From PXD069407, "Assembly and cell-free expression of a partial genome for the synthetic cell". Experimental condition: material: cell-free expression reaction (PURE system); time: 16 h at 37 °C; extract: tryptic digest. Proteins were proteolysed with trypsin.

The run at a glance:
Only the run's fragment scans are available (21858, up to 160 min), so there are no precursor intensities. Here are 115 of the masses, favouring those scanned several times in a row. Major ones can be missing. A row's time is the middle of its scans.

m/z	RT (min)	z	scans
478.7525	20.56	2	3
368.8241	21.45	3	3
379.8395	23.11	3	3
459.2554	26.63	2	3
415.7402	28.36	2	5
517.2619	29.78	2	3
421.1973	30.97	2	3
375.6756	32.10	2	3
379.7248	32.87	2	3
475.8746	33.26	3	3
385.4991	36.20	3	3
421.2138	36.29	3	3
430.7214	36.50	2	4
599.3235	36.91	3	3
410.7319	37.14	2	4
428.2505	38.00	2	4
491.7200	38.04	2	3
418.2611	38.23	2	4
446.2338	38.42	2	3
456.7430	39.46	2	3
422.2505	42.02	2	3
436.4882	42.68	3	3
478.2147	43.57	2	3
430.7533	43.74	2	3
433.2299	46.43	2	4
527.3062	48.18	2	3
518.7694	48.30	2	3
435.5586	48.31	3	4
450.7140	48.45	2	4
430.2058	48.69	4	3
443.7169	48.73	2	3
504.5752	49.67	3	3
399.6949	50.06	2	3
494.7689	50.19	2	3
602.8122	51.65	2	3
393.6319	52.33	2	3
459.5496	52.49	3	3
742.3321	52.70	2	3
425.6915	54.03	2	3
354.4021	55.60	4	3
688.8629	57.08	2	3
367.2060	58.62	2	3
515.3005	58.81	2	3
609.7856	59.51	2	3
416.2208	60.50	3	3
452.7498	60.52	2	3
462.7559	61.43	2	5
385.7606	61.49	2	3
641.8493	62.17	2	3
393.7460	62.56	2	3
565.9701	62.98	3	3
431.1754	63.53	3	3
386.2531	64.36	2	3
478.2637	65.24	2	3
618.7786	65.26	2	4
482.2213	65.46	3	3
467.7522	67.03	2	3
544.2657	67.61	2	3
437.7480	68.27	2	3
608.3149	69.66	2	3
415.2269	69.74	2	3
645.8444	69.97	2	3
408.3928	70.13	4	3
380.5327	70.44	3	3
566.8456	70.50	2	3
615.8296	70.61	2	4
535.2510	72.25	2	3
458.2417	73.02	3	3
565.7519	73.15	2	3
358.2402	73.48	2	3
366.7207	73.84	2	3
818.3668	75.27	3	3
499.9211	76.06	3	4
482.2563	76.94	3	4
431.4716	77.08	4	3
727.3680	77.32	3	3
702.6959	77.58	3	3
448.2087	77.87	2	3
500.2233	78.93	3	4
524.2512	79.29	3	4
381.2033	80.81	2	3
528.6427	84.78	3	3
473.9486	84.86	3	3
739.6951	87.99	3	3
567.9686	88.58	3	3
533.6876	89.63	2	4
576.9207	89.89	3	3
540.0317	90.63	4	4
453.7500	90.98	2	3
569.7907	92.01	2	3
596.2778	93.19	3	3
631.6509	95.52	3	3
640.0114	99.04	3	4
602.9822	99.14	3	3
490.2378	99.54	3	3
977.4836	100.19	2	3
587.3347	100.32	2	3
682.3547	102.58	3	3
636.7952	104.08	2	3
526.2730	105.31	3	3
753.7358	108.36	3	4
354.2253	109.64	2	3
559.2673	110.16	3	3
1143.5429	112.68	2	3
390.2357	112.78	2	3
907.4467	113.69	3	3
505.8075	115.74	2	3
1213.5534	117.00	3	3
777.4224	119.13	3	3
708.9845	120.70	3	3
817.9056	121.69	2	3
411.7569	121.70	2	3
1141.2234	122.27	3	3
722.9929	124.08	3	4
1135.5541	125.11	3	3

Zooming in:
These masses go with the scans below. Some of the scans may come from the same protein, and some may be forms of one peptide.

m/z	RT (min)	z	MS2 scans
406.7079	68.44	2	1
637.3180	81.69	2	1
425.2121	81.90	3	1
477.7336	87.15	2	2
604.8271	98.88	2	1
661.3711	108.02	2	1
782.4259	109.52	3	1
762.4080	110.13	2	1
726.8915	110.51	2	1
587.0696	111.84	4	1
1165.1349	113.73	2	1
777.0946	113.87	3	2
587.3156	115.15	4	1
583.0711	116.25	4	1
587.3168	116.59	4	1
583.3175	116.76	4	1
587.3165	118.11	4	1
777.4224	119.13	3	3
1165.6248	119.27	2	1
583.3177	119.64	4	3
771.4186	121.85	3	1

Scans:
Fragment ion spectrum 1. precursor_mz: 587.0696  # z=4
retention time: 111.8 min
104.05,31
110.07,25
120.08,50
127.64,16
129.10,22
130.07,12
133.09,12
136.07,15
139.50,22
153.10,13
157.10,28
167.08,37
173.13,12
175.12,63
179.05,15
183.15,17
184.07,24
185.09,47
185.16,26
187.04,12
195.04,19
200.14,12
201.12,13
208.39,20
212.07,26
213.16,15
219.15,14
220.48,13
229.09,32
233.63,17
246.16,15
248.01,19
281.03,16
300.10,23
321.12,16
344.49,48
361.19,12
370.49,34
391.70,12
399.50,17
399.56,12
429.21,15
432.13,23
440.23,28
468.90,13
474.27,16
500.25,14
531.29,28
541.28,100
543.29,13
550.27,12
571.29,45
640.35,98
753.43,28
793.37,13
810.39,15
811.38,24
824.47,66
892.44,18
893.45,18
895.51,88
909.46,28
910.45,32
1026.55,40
Leading candidate: NNIAHM(+15.99)LVLPSLMAAIVTQHR (prob. 99%)
From: Glycerol-3-phosphate acyltransferase (plsB, P0A7A7, Escherichia coli)
Assigned peaks: y(1) 175.12; y(3) 440.23; y(4) 541.28; y(5) 640.35; y(6) 753.43; y(7) 824.47; y(8) 895.51; y(9) 1026.55; b(2) 229.09; b(5) 550.27; b(7) 810.39; b(8) 909.46; b(2)-NH3 212.07; b(7)-NH3 793.37; PS-CO internal 157.10; PS-H2O internal 167.08; SL-CO internal 173.13; PS internal 185.09; LV-CO internal 185.16; SL internal 201.12; LV internal 213.16; PSLM internal 429.21; PSLMA internal 500.25; PSLMAA internal 571.29; immonium M 104.05; immonium H 110.07; b(8) iso1 910.45

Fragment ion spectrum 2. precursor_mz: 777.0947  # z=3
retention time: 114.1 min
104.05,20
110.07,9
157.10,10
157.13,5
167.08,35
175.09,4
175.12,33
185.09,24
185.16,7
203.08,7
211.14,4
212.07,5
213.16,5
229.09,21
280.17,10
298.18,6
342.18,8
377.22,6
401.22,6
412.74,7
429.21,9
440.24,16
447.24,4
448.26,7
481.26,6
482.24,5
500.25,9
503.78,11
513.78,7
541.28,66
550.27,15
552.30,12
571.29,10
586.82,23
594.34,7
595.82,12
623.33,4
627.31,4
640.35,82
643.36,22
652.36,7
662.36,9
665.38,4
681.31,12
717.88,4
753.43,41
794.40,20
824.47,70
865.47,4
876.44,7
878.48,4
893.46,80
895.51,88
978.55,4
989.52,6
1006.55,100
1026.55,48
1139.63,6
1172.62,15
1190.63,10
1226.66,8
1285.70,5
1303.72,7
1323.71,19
Relative to scan 1, this peptide measures about 15.99 Da lighter. Shared peaks include scan 1's y(1), y(3), y(4), y(5), y(6), y(7), y(8) and y(9). Shifted by that mass: scan 1's b(7) to 794.40, b(8) to 893.46.
Leading candidate: NNIAHMLVLPSLMAAIVTQHR (prob. 99%)
From: Glycerol-3-phosphate acyltransferase (plsB, P0A7A7, Escherichia coli)
Assigned peaks: y(1) 175.12; y(3) 440.24; y(4) 541.28; y(5) 640.35; y(6) 753.43; y(6)^2 377.22; y(7) 824.47; y(7)^2 412.74; y(8) 895.51; y(8)^2 448.26; y(9) 1026.55; y(9)^2 513.78; y(10) 1139.63; y(11) 1226.66; y(12) 1323.71; y(12)^2 662.36; b(2) 229.09; b(3) 342.18; b(5) 550.27; b(6) 681.31; b(7) 794.40; b(8) 893.46; b(8)^2 447.24; b(9) 1006.55; b(9)^2 503.78; b(10)^2 552.30; b(11) 1190.63; b(11)^2 595.82; b(12) 1303.72; b(12)^2 652.36; b(13)^2 717.88; y(5)-NH3 623.33; y(8)-NH3 878.48; b(2)-NH3 212.07; b(8)-NH3 876.44; b(9)-NH3 989.52; b(11)-H2O 1172.62; b(11)-H2O^2 586.82; b(12)-H2O 1285.70; b(12)-H2O^2 643.36; a(8) 865.47; a(9) 978.55; PS-CO internal 157.10; PS-H2O internal 167.08; MA-CO internal 175.09; PS internal 185.09; LV-CO internal 185.16; MA internal 203.08; LP internal 211.14; LV internal 213.16; LPS-H2O internal 280.17; LPS internal 298.18; PSLM internal 429.21; HMLV internal 481.26; PSLMA internal 500.25; PSLMAA internal 571.29; immonium M 104.05; immonium H 110.07

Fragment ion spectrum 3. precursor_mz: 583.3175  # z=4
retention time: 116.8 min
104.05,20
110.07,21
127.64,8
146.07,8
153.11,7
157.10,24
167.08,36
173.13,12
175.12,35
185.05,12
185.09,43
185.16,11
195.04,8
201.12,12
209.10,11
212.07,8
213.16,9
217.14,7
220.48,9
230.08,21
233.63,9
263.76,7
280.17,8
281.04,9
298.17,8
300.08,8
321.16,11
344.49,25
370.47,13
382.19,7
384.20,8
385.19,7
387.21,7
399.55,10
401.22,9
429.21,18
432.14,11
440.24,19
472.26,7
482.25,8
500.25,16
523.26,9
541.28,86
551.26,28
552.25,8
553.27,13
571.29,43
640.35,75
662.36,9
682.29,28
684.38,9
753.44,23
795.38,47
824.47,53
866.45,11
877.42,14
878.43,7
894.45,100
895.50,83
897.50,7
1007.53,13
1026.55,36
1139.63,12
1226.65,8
Compared with scan 2, this peptide measures about 0.98 Da heavier. The peaks in common include that scan's y(5), y(6), y(7), y(8), y(9), y(10), y(11) and y(12)^2. Moved by the same mass: that scan's b(2) to 230.08, b(5) to 551.26, b(6) to 682.29, b(7) to 795.38, b(8) to 894.45.
Leading candidate: NN(+0.98)IAHMLVLPSLMAAIVTQHR (prob. 60%); alternatively N(+0.98)NIAHMLVLPSLMAAIVTQHR (prob. 40%)
The peaks do not settle the modification site.
From: Glycerol-3-phosphate acyltransferase (plsB, P0A7A7, Escherichia coli)
Assigned peaks (top candidate): y(1) 175.12; y(3) 440.24; y(4) 541.28; y(5) 640.35; y(6) 753.44; y(7) 824.47; y(8) 895.50; y(9) 1026.55; y(10) 1139.63; y(11) 1226.65; y(12)^2 662.36; b(2) 230.08; b(5) 551.26; b(6) 682.29; b(7) 795.38; b(8) 894.45; b(9) 1007.53; b(2)-H2O 212.07; b(8)-NH3 877.42; a(5) 523.26; a(8) 866.45; PS-CO internal 157.10; PS-H2O internal 167.08; SL-CO internal 173.13; PS internal 185.09; LV-CO internal 185.16; SL internal 201.12; AH internal 209.10; LV internal 213.16; LPS-H2O internal 280.17; LPS internal 298.17; HML internal 382.19; LMAA internal 387.21; PSLM internal 429.21; PSLMA internal 500.25; PSLMAA internal 571.29; immonium M 104.05; immonium H 110.07

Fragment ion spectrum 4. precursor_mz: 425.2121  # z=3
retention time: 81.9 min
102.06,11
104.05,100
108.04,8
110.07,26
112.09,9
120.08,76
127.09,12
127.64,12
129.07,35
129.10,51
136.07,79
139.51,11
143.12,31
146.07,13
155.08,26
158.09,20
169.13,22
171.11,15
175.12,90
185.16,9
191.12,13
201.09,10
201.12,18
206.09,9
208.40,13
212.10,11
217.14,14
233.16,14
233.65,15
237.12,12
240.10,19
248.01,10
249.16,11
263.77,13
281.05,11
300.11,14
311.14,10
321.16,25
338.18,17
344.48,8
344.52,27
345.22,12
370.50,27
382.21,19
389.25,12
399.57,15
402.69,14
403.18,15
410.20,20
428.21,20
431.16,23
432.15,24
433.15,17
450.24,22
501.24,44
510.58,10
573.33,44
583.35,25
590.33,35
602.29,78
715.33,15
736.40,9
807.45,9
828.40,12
Leading candidate: EQAVLMTYYR (prob. 99%)
From: Glycerol-3-phosphate acyltransferase (plsB, P0A7A7, Escherichia coli)
Assigned peaks: y(1) 175.12; y(2) 338.18; y(3) 501.24; y(4) 602.29; b(4) 428.21; y(1)-NH3 158.09; y(2)-NH3 321.16; y(5)-H2O 715.33; y(6)-H2O 828.40; b(2)-H2O 240.10; b(3)-H2O 311.14; b(4)-H2O 410.20; a(1) 102.06; immonium M 104.05; immonium R-NH3 112.09; immonium Y 136.07

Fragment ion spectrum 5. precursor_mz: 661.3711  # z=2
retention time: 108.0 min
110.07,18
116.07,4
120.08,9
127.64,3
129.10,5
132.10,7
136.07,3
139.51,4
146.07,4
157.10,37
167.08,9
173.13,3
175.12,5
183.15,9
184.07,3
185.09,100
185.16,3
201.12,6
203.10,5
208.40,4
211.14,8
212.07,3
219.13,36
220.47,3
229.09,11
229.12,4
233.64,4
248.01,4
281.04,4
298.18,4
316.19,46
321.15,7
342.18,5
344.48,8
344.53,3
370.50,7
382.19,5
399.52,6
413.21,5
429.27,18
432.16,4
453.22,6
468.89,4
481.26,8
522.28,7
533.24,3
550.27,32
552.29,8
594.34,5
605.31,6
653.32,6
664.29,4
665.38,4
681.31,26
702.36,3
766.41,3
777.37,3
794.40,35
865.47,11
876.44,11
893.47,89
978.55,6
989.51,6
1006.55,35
Compared with scan 2, the neutral mass is about 1007.53 Da lighter. Shared peaks include that scan's b(2), b(3), b(5), b(6), b(7), b(8) and b(9). Moved by the same mass: that scan's y(10) to 132.10 (y(1) here), y(11) to 219.13 (y(2) here), y(12) to 316.19 (y(3) here).
Leading candidate: NNIAHMLVLPSL (prob. 99%)
From: Glycerol-3-phosphate acyltransferase (plsB, P0A7A7, Escherichia coli)
Assigned peaks: y(1) 132.10; y(2) 219.13; y(3) 316.19; y(4) 429.27; b(2) 229.09; b(3) 342.18; b(4) 413.21; b(5) 550.27; b(6) 681.31; b(7) 794.40; b(8) 893.47; b(9) 1006.55; y(2)-H2O 201.12; y(3)-H2O 298.18; b(2)-NH3 212.07; b(5)-NH3 533.24; b(6)-NH3 664.29; b(7)-NH3 777.37; b(8)-NH3 876.44; b(9)-NH3 989.51; a(5) 522.28; a(6) 653.32; a(7) 766.41; a(8) 865.47; a(9) 978.55; PS-CO internal 157.10; PS-H2O internal 167.08; LP-CO internal 183.15; PS internal 185.09; LP internal 211.14; HML internal 382.19; HMLV internal 481.26; immonium H 110.07

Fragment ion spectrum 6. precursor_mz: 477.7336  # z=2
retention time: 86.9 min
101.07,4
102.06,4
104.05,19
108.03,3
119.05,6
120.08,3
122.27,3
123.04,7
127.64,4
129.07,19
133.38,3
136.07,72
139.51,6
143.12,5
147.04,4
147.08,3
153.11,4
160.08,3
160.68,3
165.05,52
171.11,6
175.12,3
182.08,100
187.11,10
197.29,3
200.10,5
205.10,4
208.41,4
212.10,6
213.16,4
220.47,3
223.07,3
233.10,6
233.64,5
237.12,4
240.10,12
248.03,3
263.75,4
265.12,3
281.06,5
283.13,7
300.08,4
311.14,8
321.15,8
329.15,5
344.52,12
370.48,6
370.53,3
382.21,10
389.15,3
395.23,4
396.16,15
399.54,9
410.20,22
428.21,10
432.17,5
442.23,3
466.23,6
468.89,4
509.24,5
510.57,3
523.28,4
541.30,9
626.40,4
Compared with scan 4, the neutral mass is about 319.16 Da lighter. The peaks in common include scan 4's b(4). Shifted by that mass: scan 4's y(3) to 182.08 (y(1) here), y(4) to 283.13 (y(2) here).
Leading candidate: EQAVLMTY (prob. 99%)
From: Glycerol-3-phosphate acyltransferase (plsB, P0A7A7, Escherichia coli)
Assigned peaks: y(1) 182.08; y(2) 283.13; b(3) 329.15; b(4) 428.21; b(5) 541.30; y(2)-H2O 265.12; y(3)-H2O 396.16; y(4)-H2O 509.24; b(2)-H2O 240.10; b(3)-H2O 311.14; b(4)-H2O 410.20; b(5)-H2O 523.28; a(1) 102.06; AV-CO internal 143.12; AV internal 171.11; QA internal 200.10; MT-CO internal 205.10; VL internal 213.16; MT internal 233.10; immonium Q 101.07; immonium M 104.05; immonium Y 136.07

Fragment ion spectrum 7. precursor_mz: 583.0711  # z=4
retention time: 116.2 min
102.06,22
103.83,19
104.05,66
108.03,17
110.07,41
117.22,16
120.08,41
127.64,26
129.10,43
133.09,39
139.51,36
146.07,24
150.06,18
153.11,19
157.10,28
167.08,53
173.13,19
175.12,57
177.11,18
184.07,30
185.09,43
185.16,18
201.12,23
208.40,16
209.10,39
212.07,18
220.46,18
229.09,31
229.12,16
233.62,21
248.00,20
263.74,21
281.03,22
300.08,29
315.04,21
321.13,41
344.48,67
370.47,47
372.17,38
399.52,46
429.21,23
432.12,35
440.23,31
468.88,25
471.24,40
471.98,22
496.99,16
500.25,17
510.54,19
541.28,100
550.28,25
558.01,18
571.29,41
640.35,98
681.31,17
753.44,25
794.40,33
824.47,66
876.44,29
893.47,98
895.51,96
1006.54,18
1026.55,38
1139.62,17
Same neutral mass as scan 2, in a different charge state, but 2 min later. The peaks in common include that scan's y(1), y(3), y(4), y(5), y(6), y(7), y(8) and y(9).
Leading candidate: NNIAHMLVLPSLMAAIVTQHR (prob. 99%)
From: Glycerol-3-phosphate acyltransferase (plsB, P0A7A7, Escherichia coli)
Assigned peaks: y(1) 175.12; y(3) 440.23; y(4) 541.28; y(5) 640.35; y(6) 753.44; y(7) 824.47; y(8) 895.51; y(9) 1026.55; b(2) 229.09; b(5) 550.28; b(6) 681.31; b(7) 794.40; b(8) 893.47; b(9) 1006.54; b(2)-NH3 212.07; b(8)-NH3 876.44; PS-CO internal 157.10; PS-H2O internal 167.08; SL-CO internal 173.13; PS internal 185.09; SL internal 201.12; AH internal 209.10; PSLM internal 429.21; PSLMA internal 500.25; PSLMAA internal 571.29; immonium M 104.05; immonium H 110.07

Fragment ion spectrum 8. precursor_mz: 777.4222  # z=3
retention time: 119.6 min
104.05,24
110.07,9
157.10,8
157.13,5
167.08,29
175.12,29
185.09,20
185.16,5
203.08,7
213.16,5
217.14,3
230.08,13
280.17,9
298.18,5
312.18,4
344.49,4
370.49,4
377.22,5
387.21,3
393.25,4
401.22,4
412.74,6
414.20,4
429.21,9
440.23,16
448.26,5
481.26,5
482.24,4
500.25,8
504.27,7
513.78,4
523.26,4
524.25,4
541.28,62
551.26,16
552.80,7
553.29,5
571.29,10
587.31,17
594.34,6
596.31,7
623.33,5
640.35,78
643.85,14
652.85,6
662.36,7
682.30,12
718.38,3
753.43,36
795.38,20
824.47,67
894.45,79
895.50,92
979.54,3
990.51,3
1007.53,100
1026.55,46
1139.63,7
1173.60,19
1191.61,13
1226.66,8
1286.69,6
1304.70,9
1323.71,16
Against scan 2, the neutral mass is about 0.98 Da heavier. The peaks in common include scan 2's y(8), y(8)^2, y(9), y(9)^2, y(10), y(11), y(12) and y(12)^2. Shifted by that mass: scan 2's b(2) to 230.08, b(5) to 551.26, b(6) to 682.30, b(7) to 795.38, b(8) to 894.45.
Leading candidate: N(+0.98)NIAHMLVLPSLMAAIVTQHR (prob. 75%); alternatively NN(+0.98)IAHMLVLPSLMAAIVTQHR (prob. 20%)
The peaks do not settle the modification site.
From: Glycerol-3-phosphate acyltransferase (plsB, P0A7A7, Escherichia coli)
Assigned peaks (top candidate): y(1) 175.12; y(2) 312.18; y(3) 440.23; y(4) 541.28; y(5) 640.35; y(6) 753.43; y(6)^2 377.22; y(7) 824.47; y(7)^2 412.74; y(8) 895.50; y(8)^2 448.26; y(9) 1026.55; y(9)^2 513.78; y(10) 1139.63; y(11) 1226.66; y(12) 1323.71; y(12)^2 662.36; b(2) 230.08; b(4) 414.20; b(5) 551.26; b(6) 682.30; b(7) 795.38; b(8) 894.45; b(9) 1007.53; b(9)^2 504.27; b(10)^2 552.80; b(11) 1191.61; b(11)^2 596.31; b(12) 1304.70; b(12)^2 652.85; b(13)^2 718.38; y(4)-NH3 524.25; y(5)-NH3 623.33; b(9)-NH3 990.51; b(11)-H2O 1173.60; b(11)-H2O^2 587.31; b(12)-H2O 1286.69; b(12)-H2O^2 643.85; a(5) 523.26; a(9) 979.54; PS-CO internal 157.10; PS-H2O internal 167.08; PS internal 185.09; LV-CO internal 185.16; MA internal 203.08; LV internal 213.16; LPS-H2O internal 280.17; LPS internal 298.18; LMAA internal 387.21; PSLM internal 429.21; HMLV internal 481.26; PSLMA internal 500.25; PSLMAA internal 571.29; immonium M 104.05; immonium H 110.07

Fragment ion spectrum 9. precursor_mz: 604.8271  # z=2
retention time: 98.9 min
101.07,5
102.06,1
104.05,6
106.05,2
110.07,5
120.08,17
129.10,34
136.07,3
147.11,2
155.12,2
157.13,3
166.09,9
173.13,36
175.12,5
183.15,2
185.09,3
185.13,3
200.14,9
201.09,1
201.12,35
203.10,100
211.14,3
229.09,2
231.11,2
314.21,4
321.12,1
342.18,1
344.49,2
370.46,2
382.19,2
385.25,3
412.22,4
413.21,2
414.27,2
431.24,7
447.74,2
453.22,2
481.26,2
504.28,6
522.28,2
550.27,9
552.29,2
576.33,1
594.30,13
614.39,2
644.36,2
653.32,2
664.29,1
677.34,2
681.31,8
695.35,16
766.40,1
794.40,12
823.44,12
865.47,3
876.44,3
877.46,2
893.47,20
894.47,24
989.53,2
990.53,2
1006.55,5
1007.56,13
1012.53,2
Relative to scan 5, the neutral mass is about 113.09 Da lighter. The peaks in common include that scan's b(2), b(3), b(4), b(5), b(6), b(7), b(8) and b(9). Shifted by that mass: that scan's y(2) to 106.05 (y(1) here), y(3) to 203.10 (y(2) here).
Leading candidate: NNIAHMLVLPS (prob. 99%)
From: Glycerol-3-phosphate acyltransferase (plsB, P0A7A7, Escherichia coli)
Assigned peaks: y(1) 106.05; y(2) 203.10; b(2) 229.09; b(3) 342.18; b(4) 413.21; b(5) 550.27; b(6) 681.31; b(7) 794.40; b(8) 893.47; b(9) 1006.55; y(2)-H2O 185.09; b(6)-NH3 664.29; b(8)-NH3 876.44; b(9)-NH3 989.53; a(5) 522.28; a(6) 653.32; a(7) 766.40; a(8) 865.47; HML internal 382.19; HMLV internal 481.26; immonium M 104.05; immonium H 110.07; b(9)-NH3 iso1 990.53

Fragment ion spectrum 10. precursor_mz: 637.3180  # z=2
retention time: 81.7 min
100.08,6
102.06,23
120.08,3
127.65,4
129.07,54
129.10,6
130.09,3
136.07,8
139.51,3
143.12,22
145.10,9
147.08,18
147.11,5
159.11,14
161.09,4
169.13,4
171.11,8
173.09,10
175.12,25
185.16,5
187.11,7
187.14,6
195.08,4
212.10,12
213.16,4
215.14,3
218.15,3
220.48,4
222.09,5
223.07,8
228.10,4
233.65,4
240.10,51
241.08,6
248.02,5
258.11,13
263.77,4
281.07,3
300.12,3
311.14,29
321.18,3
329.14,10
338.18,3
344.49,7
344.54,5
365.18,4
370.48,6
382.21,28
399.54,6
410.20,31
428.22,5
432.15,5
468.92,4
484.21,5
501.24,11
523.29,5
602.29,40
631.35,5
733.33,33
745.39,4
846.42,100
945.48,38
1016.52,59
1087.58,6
The same neutral mass as scan 4, in a different charge state and at about the same time. Shared peaks include scan 4's y(1), y(2), y(3) and y(4).
Leading candidate: EQAVLMTYYR (prob. 99%)
From: Glycerol-3-phosphate acyltransferase (plsB, P0A7A7, Escherichia coli)
Assigned peaks: y(1) 175.12; y(2) 338.18; y(3) 501.24; y(4) 602.29; y(5) 733.33; y(6) 846.42; y(7) 945.48; y(8) 1016.52; b(2) 258.11; b(3) 329.14; y(3)-NH3 484.21; b(2)-H2O 240.10; b(2)-NH3 241.08; b(3)-H2O 311.14; b(4)-H2O 410.20; b(5)-H2O 523.29; a(1) 102.06; AV-CO internal 143.12; AV internal 171.11; VL-CO internal 185.16; VL internal 213.16; immonium Y 136.07

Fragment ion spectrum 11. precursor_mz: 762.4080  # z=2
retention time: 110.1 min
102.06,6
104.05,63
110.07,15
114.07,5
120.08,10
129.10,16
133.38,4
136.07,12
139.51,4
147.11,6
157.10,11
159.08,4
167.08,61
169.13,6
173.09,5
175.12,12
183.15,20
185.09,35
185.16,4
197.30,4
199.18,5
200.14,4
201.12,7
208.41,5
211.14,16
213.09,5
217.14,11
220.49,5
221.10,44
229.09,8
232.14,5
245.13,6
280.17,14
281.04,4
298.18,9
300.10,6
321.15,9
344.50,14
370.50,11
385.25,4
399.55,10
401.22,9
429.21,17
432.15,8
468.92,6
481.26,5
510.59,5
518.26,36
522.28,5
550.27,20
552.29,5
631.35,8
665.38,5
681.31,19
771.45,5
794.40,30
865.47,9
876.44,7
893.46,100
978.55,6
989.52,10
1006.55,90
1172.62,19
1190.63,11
Against scan 5, the neutral mass is about 202.07 Da heavier. Shared peaks include that scan's b(2), b(5), b(6), b(7), b(8) and b(9). Shifted by that mass: that scan's y(3) to 518.26 (y(5) here), y(4) to 631.35 (y(6) here).
Leading candidate: NNIAHMLVLPSLMA (prob. 99%)
From: Glycerol-3-phosphate acyltransferase (plsB, P0A7A7, Escherichia coli)
Assigned peaks: y(2) 221.10; y(5) 518.26; y(6) 631.35; b(2) 229.09; b(5) 550.27; b(6) 681.31; b(7) 794.40; b(8) 893.46; b(9) 1006.55; b(11) 1190.63; b(8)-NH3 876.44; b(9)-NH3 989.52; b(11)-H2O 1172.62; a(5) 522.28; a(8) 865.47; a(9) 978.55; PS-CO internal 157.10; PS-H2O internal 167.08; LP-CO internal 183.15; PS internal 185.09; SL internal 201.12; LP internal 211.14; ML-CO internal 217.14; ML internal 245.13; LPS-H2O internal 280.17; LPS internal 298.18; PSLM internal 429.21; HMLV internal 481.26; immonium M 104.05; immonium H 110.07

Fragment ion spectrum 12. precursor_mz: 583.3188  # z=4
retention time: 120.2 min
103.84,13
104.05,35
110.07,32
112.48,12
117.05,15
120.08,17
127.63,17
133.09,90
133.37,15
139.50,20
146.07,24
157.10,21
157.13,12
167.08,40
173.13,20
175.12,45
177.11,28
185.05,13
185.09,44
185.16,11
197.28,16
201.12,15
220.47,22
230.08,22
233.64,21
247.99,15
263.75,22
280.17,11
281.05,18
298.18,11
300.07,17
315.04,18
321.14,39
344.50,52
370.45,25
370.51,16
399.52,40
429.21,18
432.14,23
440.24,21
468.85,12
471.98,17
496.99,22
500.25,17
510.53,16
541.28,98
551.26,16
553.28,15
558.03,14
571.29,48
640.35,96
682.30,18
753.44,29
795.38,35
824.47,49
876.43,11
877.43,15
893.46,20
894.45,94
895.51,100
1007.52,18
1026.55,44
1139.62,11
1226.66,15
Against scan 2, the neutral mass is about 0.98 Da heavier. Shared peaks include scan 2's y(4), y(5), y(6), y(7), y(8), y(9), y(10) and y(11). Moved by the same mass: scan 2's b(2) to 230.08, b(5) to 551.26, b(6) to 682.30, b(7) to 795.38, b(8) to 894.45.
Leading candidate: NN(+0.98)IAHMLVLPSLMAAIVTQHR (prob. 60%); alternatively N(+0.98)NIAHMLVLPSLMAAIVTQHR (prob. 40%)
The peaks do not settle the modification site.
From: Glycerol-3-phosphate acyltransferase (plsB, P0A7A7, Escherichia coli)
Assigned peaks (top candidate): y(1) 175.12; y(3) 440.24; y(4) 541.28; y(5) 640.35; y(6) 753.44; y(7) 824.47; y(8) 895.51; y(9) 1026.55; y(10) 1139.62; y(11) 1226.66; b(2) 230.08; b(5) 551.26; b(6) 682.30; b(7) 795.38; b(8) 894.45; b(9) 1007.52; b(8)-H2O 876.43; b(8)-NH3 877.43; PS-CO internal 157.10; PS-H2O internal 167.08; SL-CO internal 173.13; PS internal 185.09; SL internal 201.12; LPS-H2O internal 280.17; LPS internal 298.18; PSLM internal 429.21; PSLMA internal 500.25; PSLMAA internal 571.29; immonium M 104.05; immonium H 110.07

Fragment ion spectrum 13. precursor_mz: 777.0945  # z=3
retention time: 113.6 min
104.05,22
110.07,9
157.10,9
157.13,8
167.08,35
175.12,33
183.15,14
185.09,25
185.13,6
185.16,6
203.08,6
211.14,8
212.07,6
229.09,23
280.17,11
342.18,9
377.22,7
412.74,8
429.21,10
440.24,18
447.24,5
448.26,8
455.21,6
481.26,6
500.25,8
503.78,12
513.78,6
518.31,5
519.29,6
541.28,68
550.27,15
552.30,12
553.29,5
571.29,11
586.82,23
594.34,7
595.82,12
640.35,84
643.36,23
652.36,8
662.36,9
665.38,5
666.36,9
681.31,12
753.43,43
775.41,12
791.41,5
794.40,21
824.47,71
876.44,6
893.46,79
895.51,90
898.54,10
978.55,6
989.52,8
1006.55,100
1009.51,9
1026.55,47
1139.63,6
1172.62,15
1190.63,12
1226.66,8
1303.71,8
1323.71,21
The same precursor as scan 2. Shared peaks include scan 2's y(8), y(8)^2, y(9), y(9)^2, y(10), y(11), y(12) and y(12)^2.
Leading candidate: NNIAHMLVLPSLMAAIVTQHR (prob. 99%)
From: Glycerol-3-phosphate acyltransferase (plsB, P0A7A7, Escherichia coli)
Assigned peaks: y(1) 175.12; y(3) 440.24; y(4) 541.28; y(5) 640.35; y(6) 753.43; y(6)^2 377.22; y(7) 824.47; y(7)^2 412.74; y(8) 895.51; y(8)^2 448.26; y(9) 1026.55; y(9)^2 513.78; y(10) 1139.63; y(11) 1226.66; y(12) 1323.71; y(12)^2 662.36; b(2) 229.09; b(3) 342.18; b(5) 550.27; b(6) 681.31; b(7) 794.40; b(8) 893.46; b(8)^2 447.24; b(9) 1006.55; b(9)^2 503.78; b(10)^2 552.30; b(11) 1190.63; b(11)^2 595.82; b(12) 1303.71; b(12)^2 652.36; y(9)-NH3 1009.51; b(2)-NH3 212.07; b(8)-NH3 876.44; b(9)-NH3 989.52; b(11)-H2O 1172.62; b(11)-H2O^2 586.82; b(12)-H2O^2 643.36; a(9) 978.55; PS-CO internal 157.10; IA-CO internal 157.13; PS-H2O internal 167.08; LP-CO internal 183.15; PS internal 185.09; IA internal 185.13; MA internal 203.08; LP internal 211.14; PSLM internal 429.21; HMLV internal 481.26; PSLMA internal 500.25; PSLMAA internal 571.29; immonium M 104.05; immonium H 110.07

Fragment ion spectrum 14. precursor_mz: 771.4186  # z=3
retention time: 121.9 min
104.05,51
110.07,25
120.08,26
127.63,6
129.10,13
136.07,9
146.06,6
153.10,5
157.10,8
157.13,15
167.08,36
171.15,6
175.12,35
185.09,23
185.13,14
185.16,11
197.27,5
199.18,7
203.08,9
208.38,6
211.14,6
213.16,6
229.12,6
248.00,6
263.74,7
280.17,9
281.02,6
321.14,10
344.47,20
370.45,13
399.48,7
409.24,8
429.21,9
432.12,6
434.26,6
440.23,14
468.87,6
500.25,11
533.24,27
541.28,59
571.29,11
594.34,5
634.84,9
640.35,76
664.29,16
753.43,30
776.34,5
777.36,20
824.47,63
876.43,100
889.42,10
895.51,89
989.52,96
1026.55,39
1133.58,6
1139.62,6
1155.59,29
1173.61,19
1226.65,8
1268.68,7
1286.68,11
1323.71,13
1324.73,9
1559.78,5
Leading candidate: N(-17.03)NIAHMLVLPSLMAAIVTQHR (prob. 35%); alternatively NN(-17.03)IAHMLVLPSLMAAIVTQHR (prob. 35%); alternatively another sequence or form (prob. 30%)
The peaks do not settle the modification site.
From: Glycerol-3-phosphate acyltransferase (plsB, P0A7A7, Escherichia coli), if the peptide is right
Assigned peaks (top candidate): y(1) 175.12; y(3) 440.23; y(4) 541.28; y(5) 640.35; y(6) 753.43; y(7) 824.47; y(8) 895.51; y(9) 1026.55; y(10) 1139.62; y(11) 1226.65; y(12) 1323.71; b(5) 533.24; b(6) 664.29; b(7) 777.36; b(8) 876.43; b(9) 989.52; b(11) 1173.61; b(12) 1286.68; b(15) 1559.78; b(11)-H2O 1155.59; b(12)-H2O 1268.68; b(12)-H2O^2 634.84; PS-CO internal 157.10; IA-CO internal 157.13; PS-H2O internal 167.08; PS internal 185.09; IA internal 185.13; LV-CO internal 185.16; MA internal 203.08; LP internal 211.14; LV internal 213.16; PSLM internal 429.21; PSLMA internal 500.25; PSLMAA internal 571.29; immonium M 104.05; immonium H 110.07

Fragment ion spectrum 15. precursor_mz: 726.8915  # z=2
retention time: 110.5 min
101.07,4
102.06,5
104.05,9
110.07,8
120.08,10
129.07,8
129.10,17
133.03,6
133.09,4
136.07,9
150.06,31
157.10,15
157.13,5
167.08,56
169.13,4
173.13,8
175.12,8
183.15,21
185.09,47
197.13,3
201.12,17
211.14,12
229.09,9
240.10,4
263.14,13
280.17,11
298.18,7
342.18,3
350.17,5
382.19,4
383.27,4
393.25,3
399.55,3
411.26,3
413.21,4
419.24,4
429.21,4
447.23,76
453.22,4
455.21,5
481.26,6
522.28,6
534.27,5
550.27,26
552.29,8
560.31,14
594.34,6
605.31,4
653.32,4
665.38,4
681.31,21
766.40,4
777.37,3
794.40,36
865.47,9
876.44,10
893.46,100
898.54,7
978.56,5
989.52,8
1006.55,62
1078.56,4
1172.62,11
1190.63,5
Against scan 11, this peptide measures about 71.03 Da lighter. Shared peaks include that scan's b(2), b(5), b(6), b(7), b(8), b(9) and b(11). Shifted by that mass: scan 11's y(2) to 150.06 (y(1) here), y(5) to 447.23 (y(4) here), y(6) to 560.31 (y(5) here).
Leading candidate: NNIAHMLVLPSLM (prob. 99%)
From: Glycerol-3-phosphate acyltransferase (plsB, P0A7A7, Escherichia coli)
Assigned peaks: y(1) 150.06; y(2) 263.14; y(3) 350.17; y(4) 447.23; y(5) 560.31; b(2) 229.09; b(3) 342.18; b(4) 413.21; b(5) 550.27; b(6) 681.31; b(7) 794.40; b(8) 893.46; b(9) 1006.55; b(11) 1190.63; y(4)-H2O 429.21; b(7)-NH3 777.37; b(8)-NH3 876.44; b(9)-NH3 989.52; b(11)-H2O 1172.62; a(5) 522.28; a(6) 653.32; a(7) 766.40; a(8) 865.47; a(9) 978.56; PS-CO internal 157.10; PS-H2O internal 167.08; SL-CO internal 173.13; LP-CO internal 183.15; PS internal 185.09; SL internal 201.12; LP internal 211.14; LPS-H2O internal 280.17; LPS internal 298.18; HML internal 382.19; LPSL internal 411.26; HMLV internal 481.26; immonium M 104.05; immonium H 110.07

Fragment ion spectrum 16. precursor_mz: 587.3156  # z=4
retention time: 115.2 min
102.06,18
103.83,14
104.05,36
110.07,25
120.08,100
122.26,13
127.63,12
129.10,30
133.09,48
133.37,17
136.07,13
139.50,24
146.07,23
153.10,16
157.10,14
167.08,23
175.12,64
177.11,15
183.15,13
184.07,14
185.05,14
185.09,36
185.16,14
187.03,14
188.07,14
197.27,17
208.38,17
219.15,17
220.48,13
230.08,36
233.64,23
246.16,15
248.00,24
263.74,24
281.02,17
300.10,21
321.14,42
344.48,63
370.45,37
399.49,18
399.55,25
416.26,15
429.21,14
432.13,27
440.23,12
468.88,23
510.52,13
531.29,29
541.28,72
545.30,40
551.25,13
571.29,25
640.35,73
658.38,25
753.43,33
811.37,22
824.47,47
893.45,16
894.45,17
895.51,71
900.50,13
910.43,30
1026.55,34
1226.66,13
Relative to scan 1, the neutral mass is about 0.98 Da heavier. The peaks in common include that scan's y(1), y(3), y(4), y(5), y(6), y(7), y(8) and y(9). Shifted by that mass: scan 1's b(2) to 230.08, b(5) to 551.25, b(7) to 811.37, b(8) to 910.43.
Leading candidate: N(+0.98)NIAHM(+15.99)LVLPSLMAAIVTQHR (prob. 50%); alternatively NN(+0.98)IAHM(+15.99)LVLPSLMAAIVTQHR (prob. 45%)
The peaks do not settle the modification site.
From: Glycerol-3-phosphate acyltransferase (plsB, P0A7A7, Escherichia coli)
Assigned peaks (top candidate): y(1) 175.12; y(3) 440.23; y(4) 541.28; y(5) 640.35; y(6) 753.43; y(7) 824.47; y(8) 895.51; y(9) 1026.55; y(11) 1226.66; b(2) 230.08; b(5) 551.25; b(7) 811.37; b(8) 910.43; PSLM internal 429.21; PSLMAA internal 571.29; immonium M 104.05; immonium H 110.07

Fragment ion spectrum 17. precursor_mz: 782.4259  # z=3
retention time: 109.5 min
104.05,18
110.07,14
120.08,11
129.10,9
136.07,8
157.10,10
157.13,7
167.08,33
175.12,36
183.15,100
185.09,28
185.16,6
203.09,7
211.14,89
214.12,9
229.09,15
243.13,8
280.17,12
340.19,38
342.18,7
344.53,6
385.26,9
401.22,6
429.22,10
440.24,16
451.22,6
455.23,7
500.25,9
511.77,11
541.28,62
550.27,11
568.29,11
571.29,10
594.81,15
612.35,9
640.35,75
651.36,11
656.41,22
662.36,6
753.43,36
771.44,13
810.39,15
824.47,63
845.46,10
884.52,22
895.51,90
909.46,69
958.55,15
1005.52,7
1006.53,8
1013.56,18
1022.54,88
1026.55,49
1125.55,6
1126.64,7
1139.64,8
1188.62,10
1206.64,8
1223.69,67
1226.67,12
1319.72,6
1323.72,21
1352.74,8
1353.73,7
The same neutral mass as scan 1, at another charge, but 2 min earlier. Shared peaks include scan 1's y(1), y(3), y(4), y(5), y(6), y(7), y(8) and y(9).
Leading candidate: NNIAHM(+15.99)LVLPSLMAAIVTQHR (prob. 99%)
From: Glycerol-3-phosphate acyltransferase (plsB, P0A7A7, Escherichia coli)
Assigned peaks: y(1) 175.12; y(3) 440.24; y(4) 541.28; y(5) 640.35; y(6) 753.43; y(7) 824.47; y(8) 895.51; y(9) 1026.55; y(10) 1139.64; y(11) 1226.67; y(12) 1323.72; y(12)^2 662.36; b(2) 229.09; b(3) 342.18; b(5) 550.27; b(7) 810.39; b(8) 909.46; b(8)^2 455.23; b(9) 1022.54; b(9)^2 511.77; b(11) 1206.64; b(12) 1319.72; b(8)-CH4SO 845.46; b(9)-CH4SO 958.55; b(9)-NH3 1005.52; b(11)-H2O 1188.62; b(11)-H2O^2 594.81; b(12)-H2O^2 651.36; PS-CO internal 157.10; PS-H2O internal 167.08; LP-CO internal 183.15; PS internal 185.09; MA internal 203.09; LP internal 211.14; PSLM internal 429.22; PSLMA internal 500.25; PSLMAA internal 571.29; immonium M 104.05; immonium H 110.07; b(9)-NH3 iso1 1006.53

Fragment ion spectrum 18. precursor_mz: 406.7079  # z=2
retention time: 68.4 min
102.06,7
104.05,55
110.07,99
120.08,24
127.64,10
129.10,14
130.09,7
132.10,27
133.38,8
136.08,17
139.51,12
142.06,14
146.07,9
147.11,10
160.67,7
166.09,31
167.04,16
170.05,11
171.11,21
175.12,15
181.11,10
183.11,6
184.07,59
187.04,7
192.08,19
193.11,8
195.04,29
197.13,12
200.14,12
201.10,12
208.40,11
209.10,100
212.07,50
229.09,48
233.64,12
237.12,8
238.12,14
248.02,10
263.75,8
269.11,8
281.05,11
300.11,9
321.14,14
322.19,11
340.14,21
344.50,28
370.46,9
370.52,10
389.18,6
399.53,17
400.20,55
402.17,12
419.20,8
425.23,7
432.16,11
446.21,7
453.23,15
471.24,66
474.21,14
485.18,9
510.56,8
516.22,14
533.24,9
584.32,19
Leading candidate: NNIAHML (prob. 90%)
From: Glycerol-3-phosphate acyltransferase (plsB, P0A7A7, Escherichia coli)
Assigned peaks: y(1) 132.10; y(3) 400.20; y(4) 471.24; y(5) 584.32; b(2) 229.09; y(4)-H2O 453.23; b(2)-NH3 212.07; a(2) 201.10; IAH internal 322.19; AHM internal 340.14; immonium M 104.05; immonium H 110.07

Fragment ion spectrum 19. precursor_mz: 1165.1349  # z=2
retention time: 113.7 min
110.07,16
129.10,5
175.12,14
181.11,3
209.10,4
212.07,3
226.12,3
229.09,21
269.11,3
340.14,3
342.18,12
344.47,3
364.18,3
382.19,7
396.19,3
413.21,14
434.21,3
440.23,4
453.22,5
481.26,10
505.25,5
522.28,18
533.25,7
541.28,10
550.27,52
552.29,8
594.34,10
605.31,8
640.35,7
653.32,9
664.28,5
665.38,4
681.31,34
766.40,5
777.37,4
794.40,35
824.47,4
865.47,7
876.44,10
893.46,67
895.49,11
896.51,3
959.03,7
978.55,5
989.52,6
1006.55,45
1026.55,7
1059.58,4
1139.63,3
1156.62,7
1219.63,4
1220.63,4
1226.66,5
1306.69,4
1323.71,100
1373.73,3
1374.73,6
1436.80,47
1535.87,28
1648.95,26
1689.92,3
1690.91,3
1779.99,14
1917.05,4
Same neutral mass as scan 7, at another charge, but 3 min earlier. Recurring here: that scan's b(8), b(9), y(1), y(3), y(4), y(5), y(7) and y(9).
Leading candidate: NNIAHMLVLPSLMAAIVTQHR (prob. 99%)
From: Glycerol-3-phosphate acyltransferase (plsB, P0A7A7, Escherichia coli)
Assigned peaks: y(1) 175.12; y(3) 440.23; y(4) 541.28; y(5) 640.35; y(7) 824.47; y(9) 1026.55; y(10) 1139.63; y(11) 1226.66; y(12) 1323.71; y(13) 1436.80; y(14) 1535.87; y(15) 1648.95; y(16) 1779.99; y(17) 1917.05; y(17)^2 959.03; b(2) 229.09; b(3) 342.18; b(4) 413.21; b(5) 550.27; b(6) 681.31; b(7) 794.40; b(8) 893.46; b(9) 1006.55; b(16) 1689.92; y(12)-NH3 1306.69; b(2)-NH3 212.07; b(4)-NH3 396.19; b(5)-NH3 533.25; b(6)-NH3 664.28; b(7)-NH3 777.37; b(8)-NH3 876.44; b(9)-NH3 989.52; a(5) 522.28; a(6) 653.32; a(7) 766.40; a(8) 865.47; a(9) 978.55; p-NH3^2 1156.62; AH-CO internal 181.11; AH internal 209.10; HM internal 269.11; AHM internal 340.14; HML internal 382.19; HMLV internal 481.26; immonium H 110.07; b(16) iso1 1690.91

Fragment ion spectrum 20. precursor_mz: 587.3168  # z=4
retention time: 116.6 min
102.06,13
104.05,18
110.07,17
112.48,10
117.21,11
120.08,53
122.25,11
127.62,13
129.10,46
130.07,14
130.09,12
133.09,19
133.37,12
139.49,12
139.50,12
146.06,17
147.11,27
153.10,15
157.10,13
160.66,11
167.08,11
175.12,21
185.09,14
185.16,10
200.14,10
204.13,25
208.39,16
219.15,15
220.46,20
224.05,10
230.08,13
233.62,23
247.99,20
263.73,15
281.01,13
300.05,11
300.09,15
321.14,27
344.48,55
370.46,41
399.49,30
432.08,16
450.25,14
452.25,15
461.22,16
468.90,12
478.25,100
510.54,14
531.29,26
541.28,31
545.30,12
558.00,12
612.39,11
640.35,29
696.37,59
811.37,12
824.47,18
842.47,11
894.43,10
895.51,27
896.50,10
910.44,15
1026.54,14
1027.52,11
Against scan 17, the neutral mass is about 0.98 Da heavier. The peaks in common include scan 17's y(1), y(4), y(5), y(7), y(8) and y(9). Shifted by that mass: scan 17's b(2) to 230.08, b(7) to 811.37, b(8) to 910.44.
Leading candidate: N(+0.98)NIAHM(+15.99)LVLPSLMAAIVTQHR (prob. 50%); alternatively NN(+0.98)IAHM(+15.99)LVLPSLMAAIVTQHR (prob. 35%); alternatively another sequence or form (prob. 15%)
The peaks do not settle the modification site.
From: Glycerol-3-phosphate acyltransferase (plsB, P0A7A7, Escherichia coli)
Assigned peaks (top candidate): y(1) 175.12; y(4) 541.28; y(5) 640.35; y(7) 824.47; y(8) 895.51; y(9) 1026.54; b(2) 230.08; b(7) 811.37; b(8) 910.44; immonium M 104.05; immonium H 110.07

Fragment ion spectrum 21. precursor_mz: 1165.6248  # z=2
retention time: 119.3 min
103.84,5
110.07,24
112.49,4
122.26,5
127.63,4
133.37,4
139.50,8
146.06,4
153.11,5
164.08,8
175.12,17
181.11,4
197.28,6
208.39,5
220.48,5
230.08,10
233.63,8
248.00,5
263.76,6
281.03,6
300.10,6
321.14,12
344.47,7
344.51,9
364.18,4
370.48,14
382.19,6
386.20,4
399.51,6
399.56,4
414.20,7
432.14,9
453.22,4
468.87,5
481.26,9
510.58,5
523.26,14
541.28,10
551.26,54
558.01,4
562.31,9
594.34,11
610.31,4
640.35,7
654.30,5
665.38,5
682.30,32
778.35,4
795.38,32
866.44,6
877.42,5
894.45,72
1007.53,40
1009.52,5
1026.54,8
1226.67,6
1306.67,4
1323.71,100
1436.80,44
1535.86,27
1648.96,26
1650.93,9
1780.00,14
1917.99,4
Compared with scan 2, the neutral mass is about 0.97 Da heavier. The peaks in common include that scan's y(1), y(4), y(5), y(9), y(11) and y(12). Shifted by that mass: that scan's b(5) to 551.26, b(6) to 682.30, b(7) to 795.38, b(8) to 894.45, b(9) to 1007.53.
Leading candidate: NN(+0.98)IAHMLVLPSLMAAIVTQHR (prob. 65%); alternatively N(+0.98)NIAHMLVLPSLMAAIVTQHR (prob. 30%)
The peaks do not settle the modification site.
From: Glycerol-3-phosphate acyltransferase (plsB, P0A7A7, Escherichia coli)
Assigned peaks (top candidate): y(1) 175.12; y(4) 541.28; y(5) 640.35; y(9) 1026.54; y(11) 1226.67; y(12) 1323.71; y(13) 1436.80; y(14) 1535.86; y(15) 1648.96; y(16) 1780.00; b(2) 230.08; b(4) 414.20; b(5) 551.26; b(6) 682.30; b(7) 795.38; b(8) 894.45; b(9) 1007.53; y(9)-NH3 1009.52; b(7)-NH3 778.35; b(8)-NH3 877.42; a(4) 386.20; a(5) 523.26; a(6) 654.30; HML internal 382.19; IAHM internal 453.22; HMLV internal 481.26; immonium H 110.07

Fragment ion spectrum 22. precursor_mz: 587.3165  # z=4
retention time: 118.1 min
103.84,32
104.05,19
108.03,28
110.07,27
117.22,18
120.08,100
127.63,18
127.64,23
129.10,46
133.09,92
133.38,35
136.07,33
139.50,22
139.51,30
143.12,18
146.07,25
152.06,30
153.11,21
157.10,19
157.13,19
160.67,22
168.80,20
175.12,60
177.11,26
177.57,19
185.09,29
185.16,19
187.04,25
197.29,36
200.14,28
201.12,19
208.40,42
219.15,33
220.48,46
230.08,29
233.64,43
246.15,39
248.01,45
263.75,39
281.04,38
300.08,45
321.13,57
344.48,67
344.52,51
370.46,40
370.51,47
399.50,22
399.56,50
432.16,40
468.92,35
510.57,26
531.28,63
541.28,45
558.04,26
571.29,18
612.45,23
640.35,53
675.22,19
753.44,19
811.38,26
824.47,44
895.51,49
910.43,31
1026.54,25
Leading candidate: NN(+0.98)IAHM(+15.99)LVLPSLMAAIVTQHR (prob. 50%); alternatively N(+0.98)NIAHM(+15.99)LVLPSLMAAIVTQHR (prob. 45%)
The peaks do not settle the modification site.
From: Glycerol-3-phosphate acyltransferase (plsB, P0A7A7, Escherichia coli)
Assigned peaks (top candidate): y(1) 175.12; y(4) 541.28; y(5) 640.35; y(6) 753.44; y(7) 824.47; y(8) 895.51; y(9) 1026.54; b(2) 230.08; b(7) 811.38; b(8) 910.43; immonium M 104.05; immonium H 110.07

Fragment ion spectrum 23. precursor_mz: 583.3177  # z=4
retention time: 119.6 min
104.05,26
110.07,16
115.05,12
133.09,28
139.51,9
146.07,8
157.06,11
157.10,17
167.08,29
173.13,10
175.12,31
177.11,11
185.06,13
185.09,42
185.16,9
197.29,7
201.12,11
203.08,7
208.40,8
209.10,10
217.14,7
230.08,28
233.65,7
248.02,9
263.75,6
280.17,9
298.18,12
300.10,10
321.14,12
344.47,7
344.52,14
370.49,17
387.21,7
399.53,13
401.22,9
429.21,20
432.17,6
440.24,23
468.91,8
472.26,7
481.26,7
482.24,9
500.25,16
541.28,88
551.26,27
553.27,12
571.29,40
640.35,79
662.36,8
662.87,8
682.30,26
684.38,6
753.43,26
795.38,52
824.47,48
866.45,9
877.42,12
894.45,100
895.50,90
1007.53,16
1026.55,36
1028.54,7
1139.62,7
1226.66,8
Against scan 2, this peptide measures about 0.98 Da heavier. Recurring here: that scan's y(5), y(6), y(7), y(8), y(9), y(10), y(11) and y(12)^2. Shifted by that mass: scan 2's b(2) to 230.08, b(5) to 551.26, b(6) to 682.30, b(7) to 795.38, b(8) to 894.45.
Leading candidate: NN(+0.98)IAHMLVLPSLMAAIVTQHR (prob. 70%); alternatively N(+0.98)NIAHMLVLPSLMAAIVTQHR (prob. 25%)
The peaks do not settle the modification site.
From: Glycerol-3-phosphate acyltransferase (plsB, P0A7A7, Escherichia coli)
Assigned peaks (top candidate): y(1) 175.12; y(3) 440.24; y(4) 541.28; y(5) 640.35; y(6) 753.43; y(7) 824.47; y(8) 895.50; y(9) 1026.55; y(10) 1139.62; y(11) 1226.66; y(12)^2 662.36; b(2) 230.08; b(5) 551.26; b(6) 682.30; b(7) 795.38; b(8) 894.45; b(9) 1007.53; b(8)-NH3 877.42; a(8) 866.45; PS-CO internal 157.10; PS-H2O internal 167.08; SL-CO internal 173.13; PS internal 185.09; SL internal 201.12; MA internal 203.08; AH internal 209.10; LPS-H2O internal 280.17; LPS internal 298.18; LMAA internal 387.21; PSLM internal 429.21; HMLV internal 481.26; PSLMAA internal 571.29; immonium M 104.05; immonium H 110.07

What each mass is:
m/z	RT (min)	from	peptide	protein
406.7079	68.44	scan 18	NNIAHML	plsB
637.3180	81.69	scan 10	EQAVLMTYYR	plsB
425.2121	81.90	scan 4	EQAVLMTYYR	plsB
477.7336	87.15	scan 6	EQAVLMTY	plsB
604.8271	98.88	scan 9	NNIAHMLVLPS	plsB
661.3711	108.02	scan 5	NNIAHMLVLPSL	plsB
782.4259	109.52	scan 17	NNIAHM(+15.99)LVLPSLMAAIVTQHR	plsB
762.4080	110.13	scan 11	NNIAHMLVLPSLMA	plsB
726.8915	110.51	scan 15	NNIAHMLVLPSLM	plsB
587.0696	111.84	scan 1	NNIAHM(+15.99)LVLPSLMAAIVTQHR	plsB
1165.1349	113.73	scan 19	NNIAHMLVLPSLMAAIVTQHR	plsB
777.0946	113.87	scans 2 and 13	NNIAHMLVLPSLMAAIVTQHR	plsB
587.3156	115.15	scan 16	N(+0.98)NIAHM(+15.99)LVLPSLMAAIVTQHR (site uncertain)	plsB
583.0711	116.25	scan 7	NNIAHMLVLPSLMAAIVTQHR	plsB
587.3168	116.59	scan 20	N(+0.98)NIAHM(+15.99)LVLPSLMAAIVTQHR (site uncertain)	plsB
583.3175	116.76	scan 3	NN(+0.98)IAHMLVLPSLMAAIVTQHR (site uncertain)	plsB
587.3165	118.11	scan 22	NN(+0.98)IAHM(+15.99)LVLPSLMAAIVTQHR (site uncertain)	plsB
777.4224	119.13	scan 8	N(+0.98)NIAHMLVLPSLMAAIVTQHR (site uncertain)	plsB
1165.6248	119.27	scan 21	NN(+0.98)IAHMLVLPSLMAAIVTQHR (site uncertain)	plsB
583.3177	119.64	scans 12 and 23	NN(+0.98)IAHMLVLPSLMAAIVTQHR (site uncertain)	plsB
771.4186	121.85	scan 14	N(-17.03)NIAHMLVLPSLMAAIVTQHR (only a guess)	plsB, if the peptide is right

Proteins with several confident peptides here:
- Scans 1, 2, 3, 4, 5, 6, 7, 8, 9, 10, 11, 12, 13, 15, 16, 17, 18, 19, 20, 21, 22 and 23: 8 peptides of Glycerol-3-phosphate acyltransferase (plsB, P0A7A7, Escherichia coli). These scans cover residues 601-631 of its 807 residues. Scan 14 may belong here too.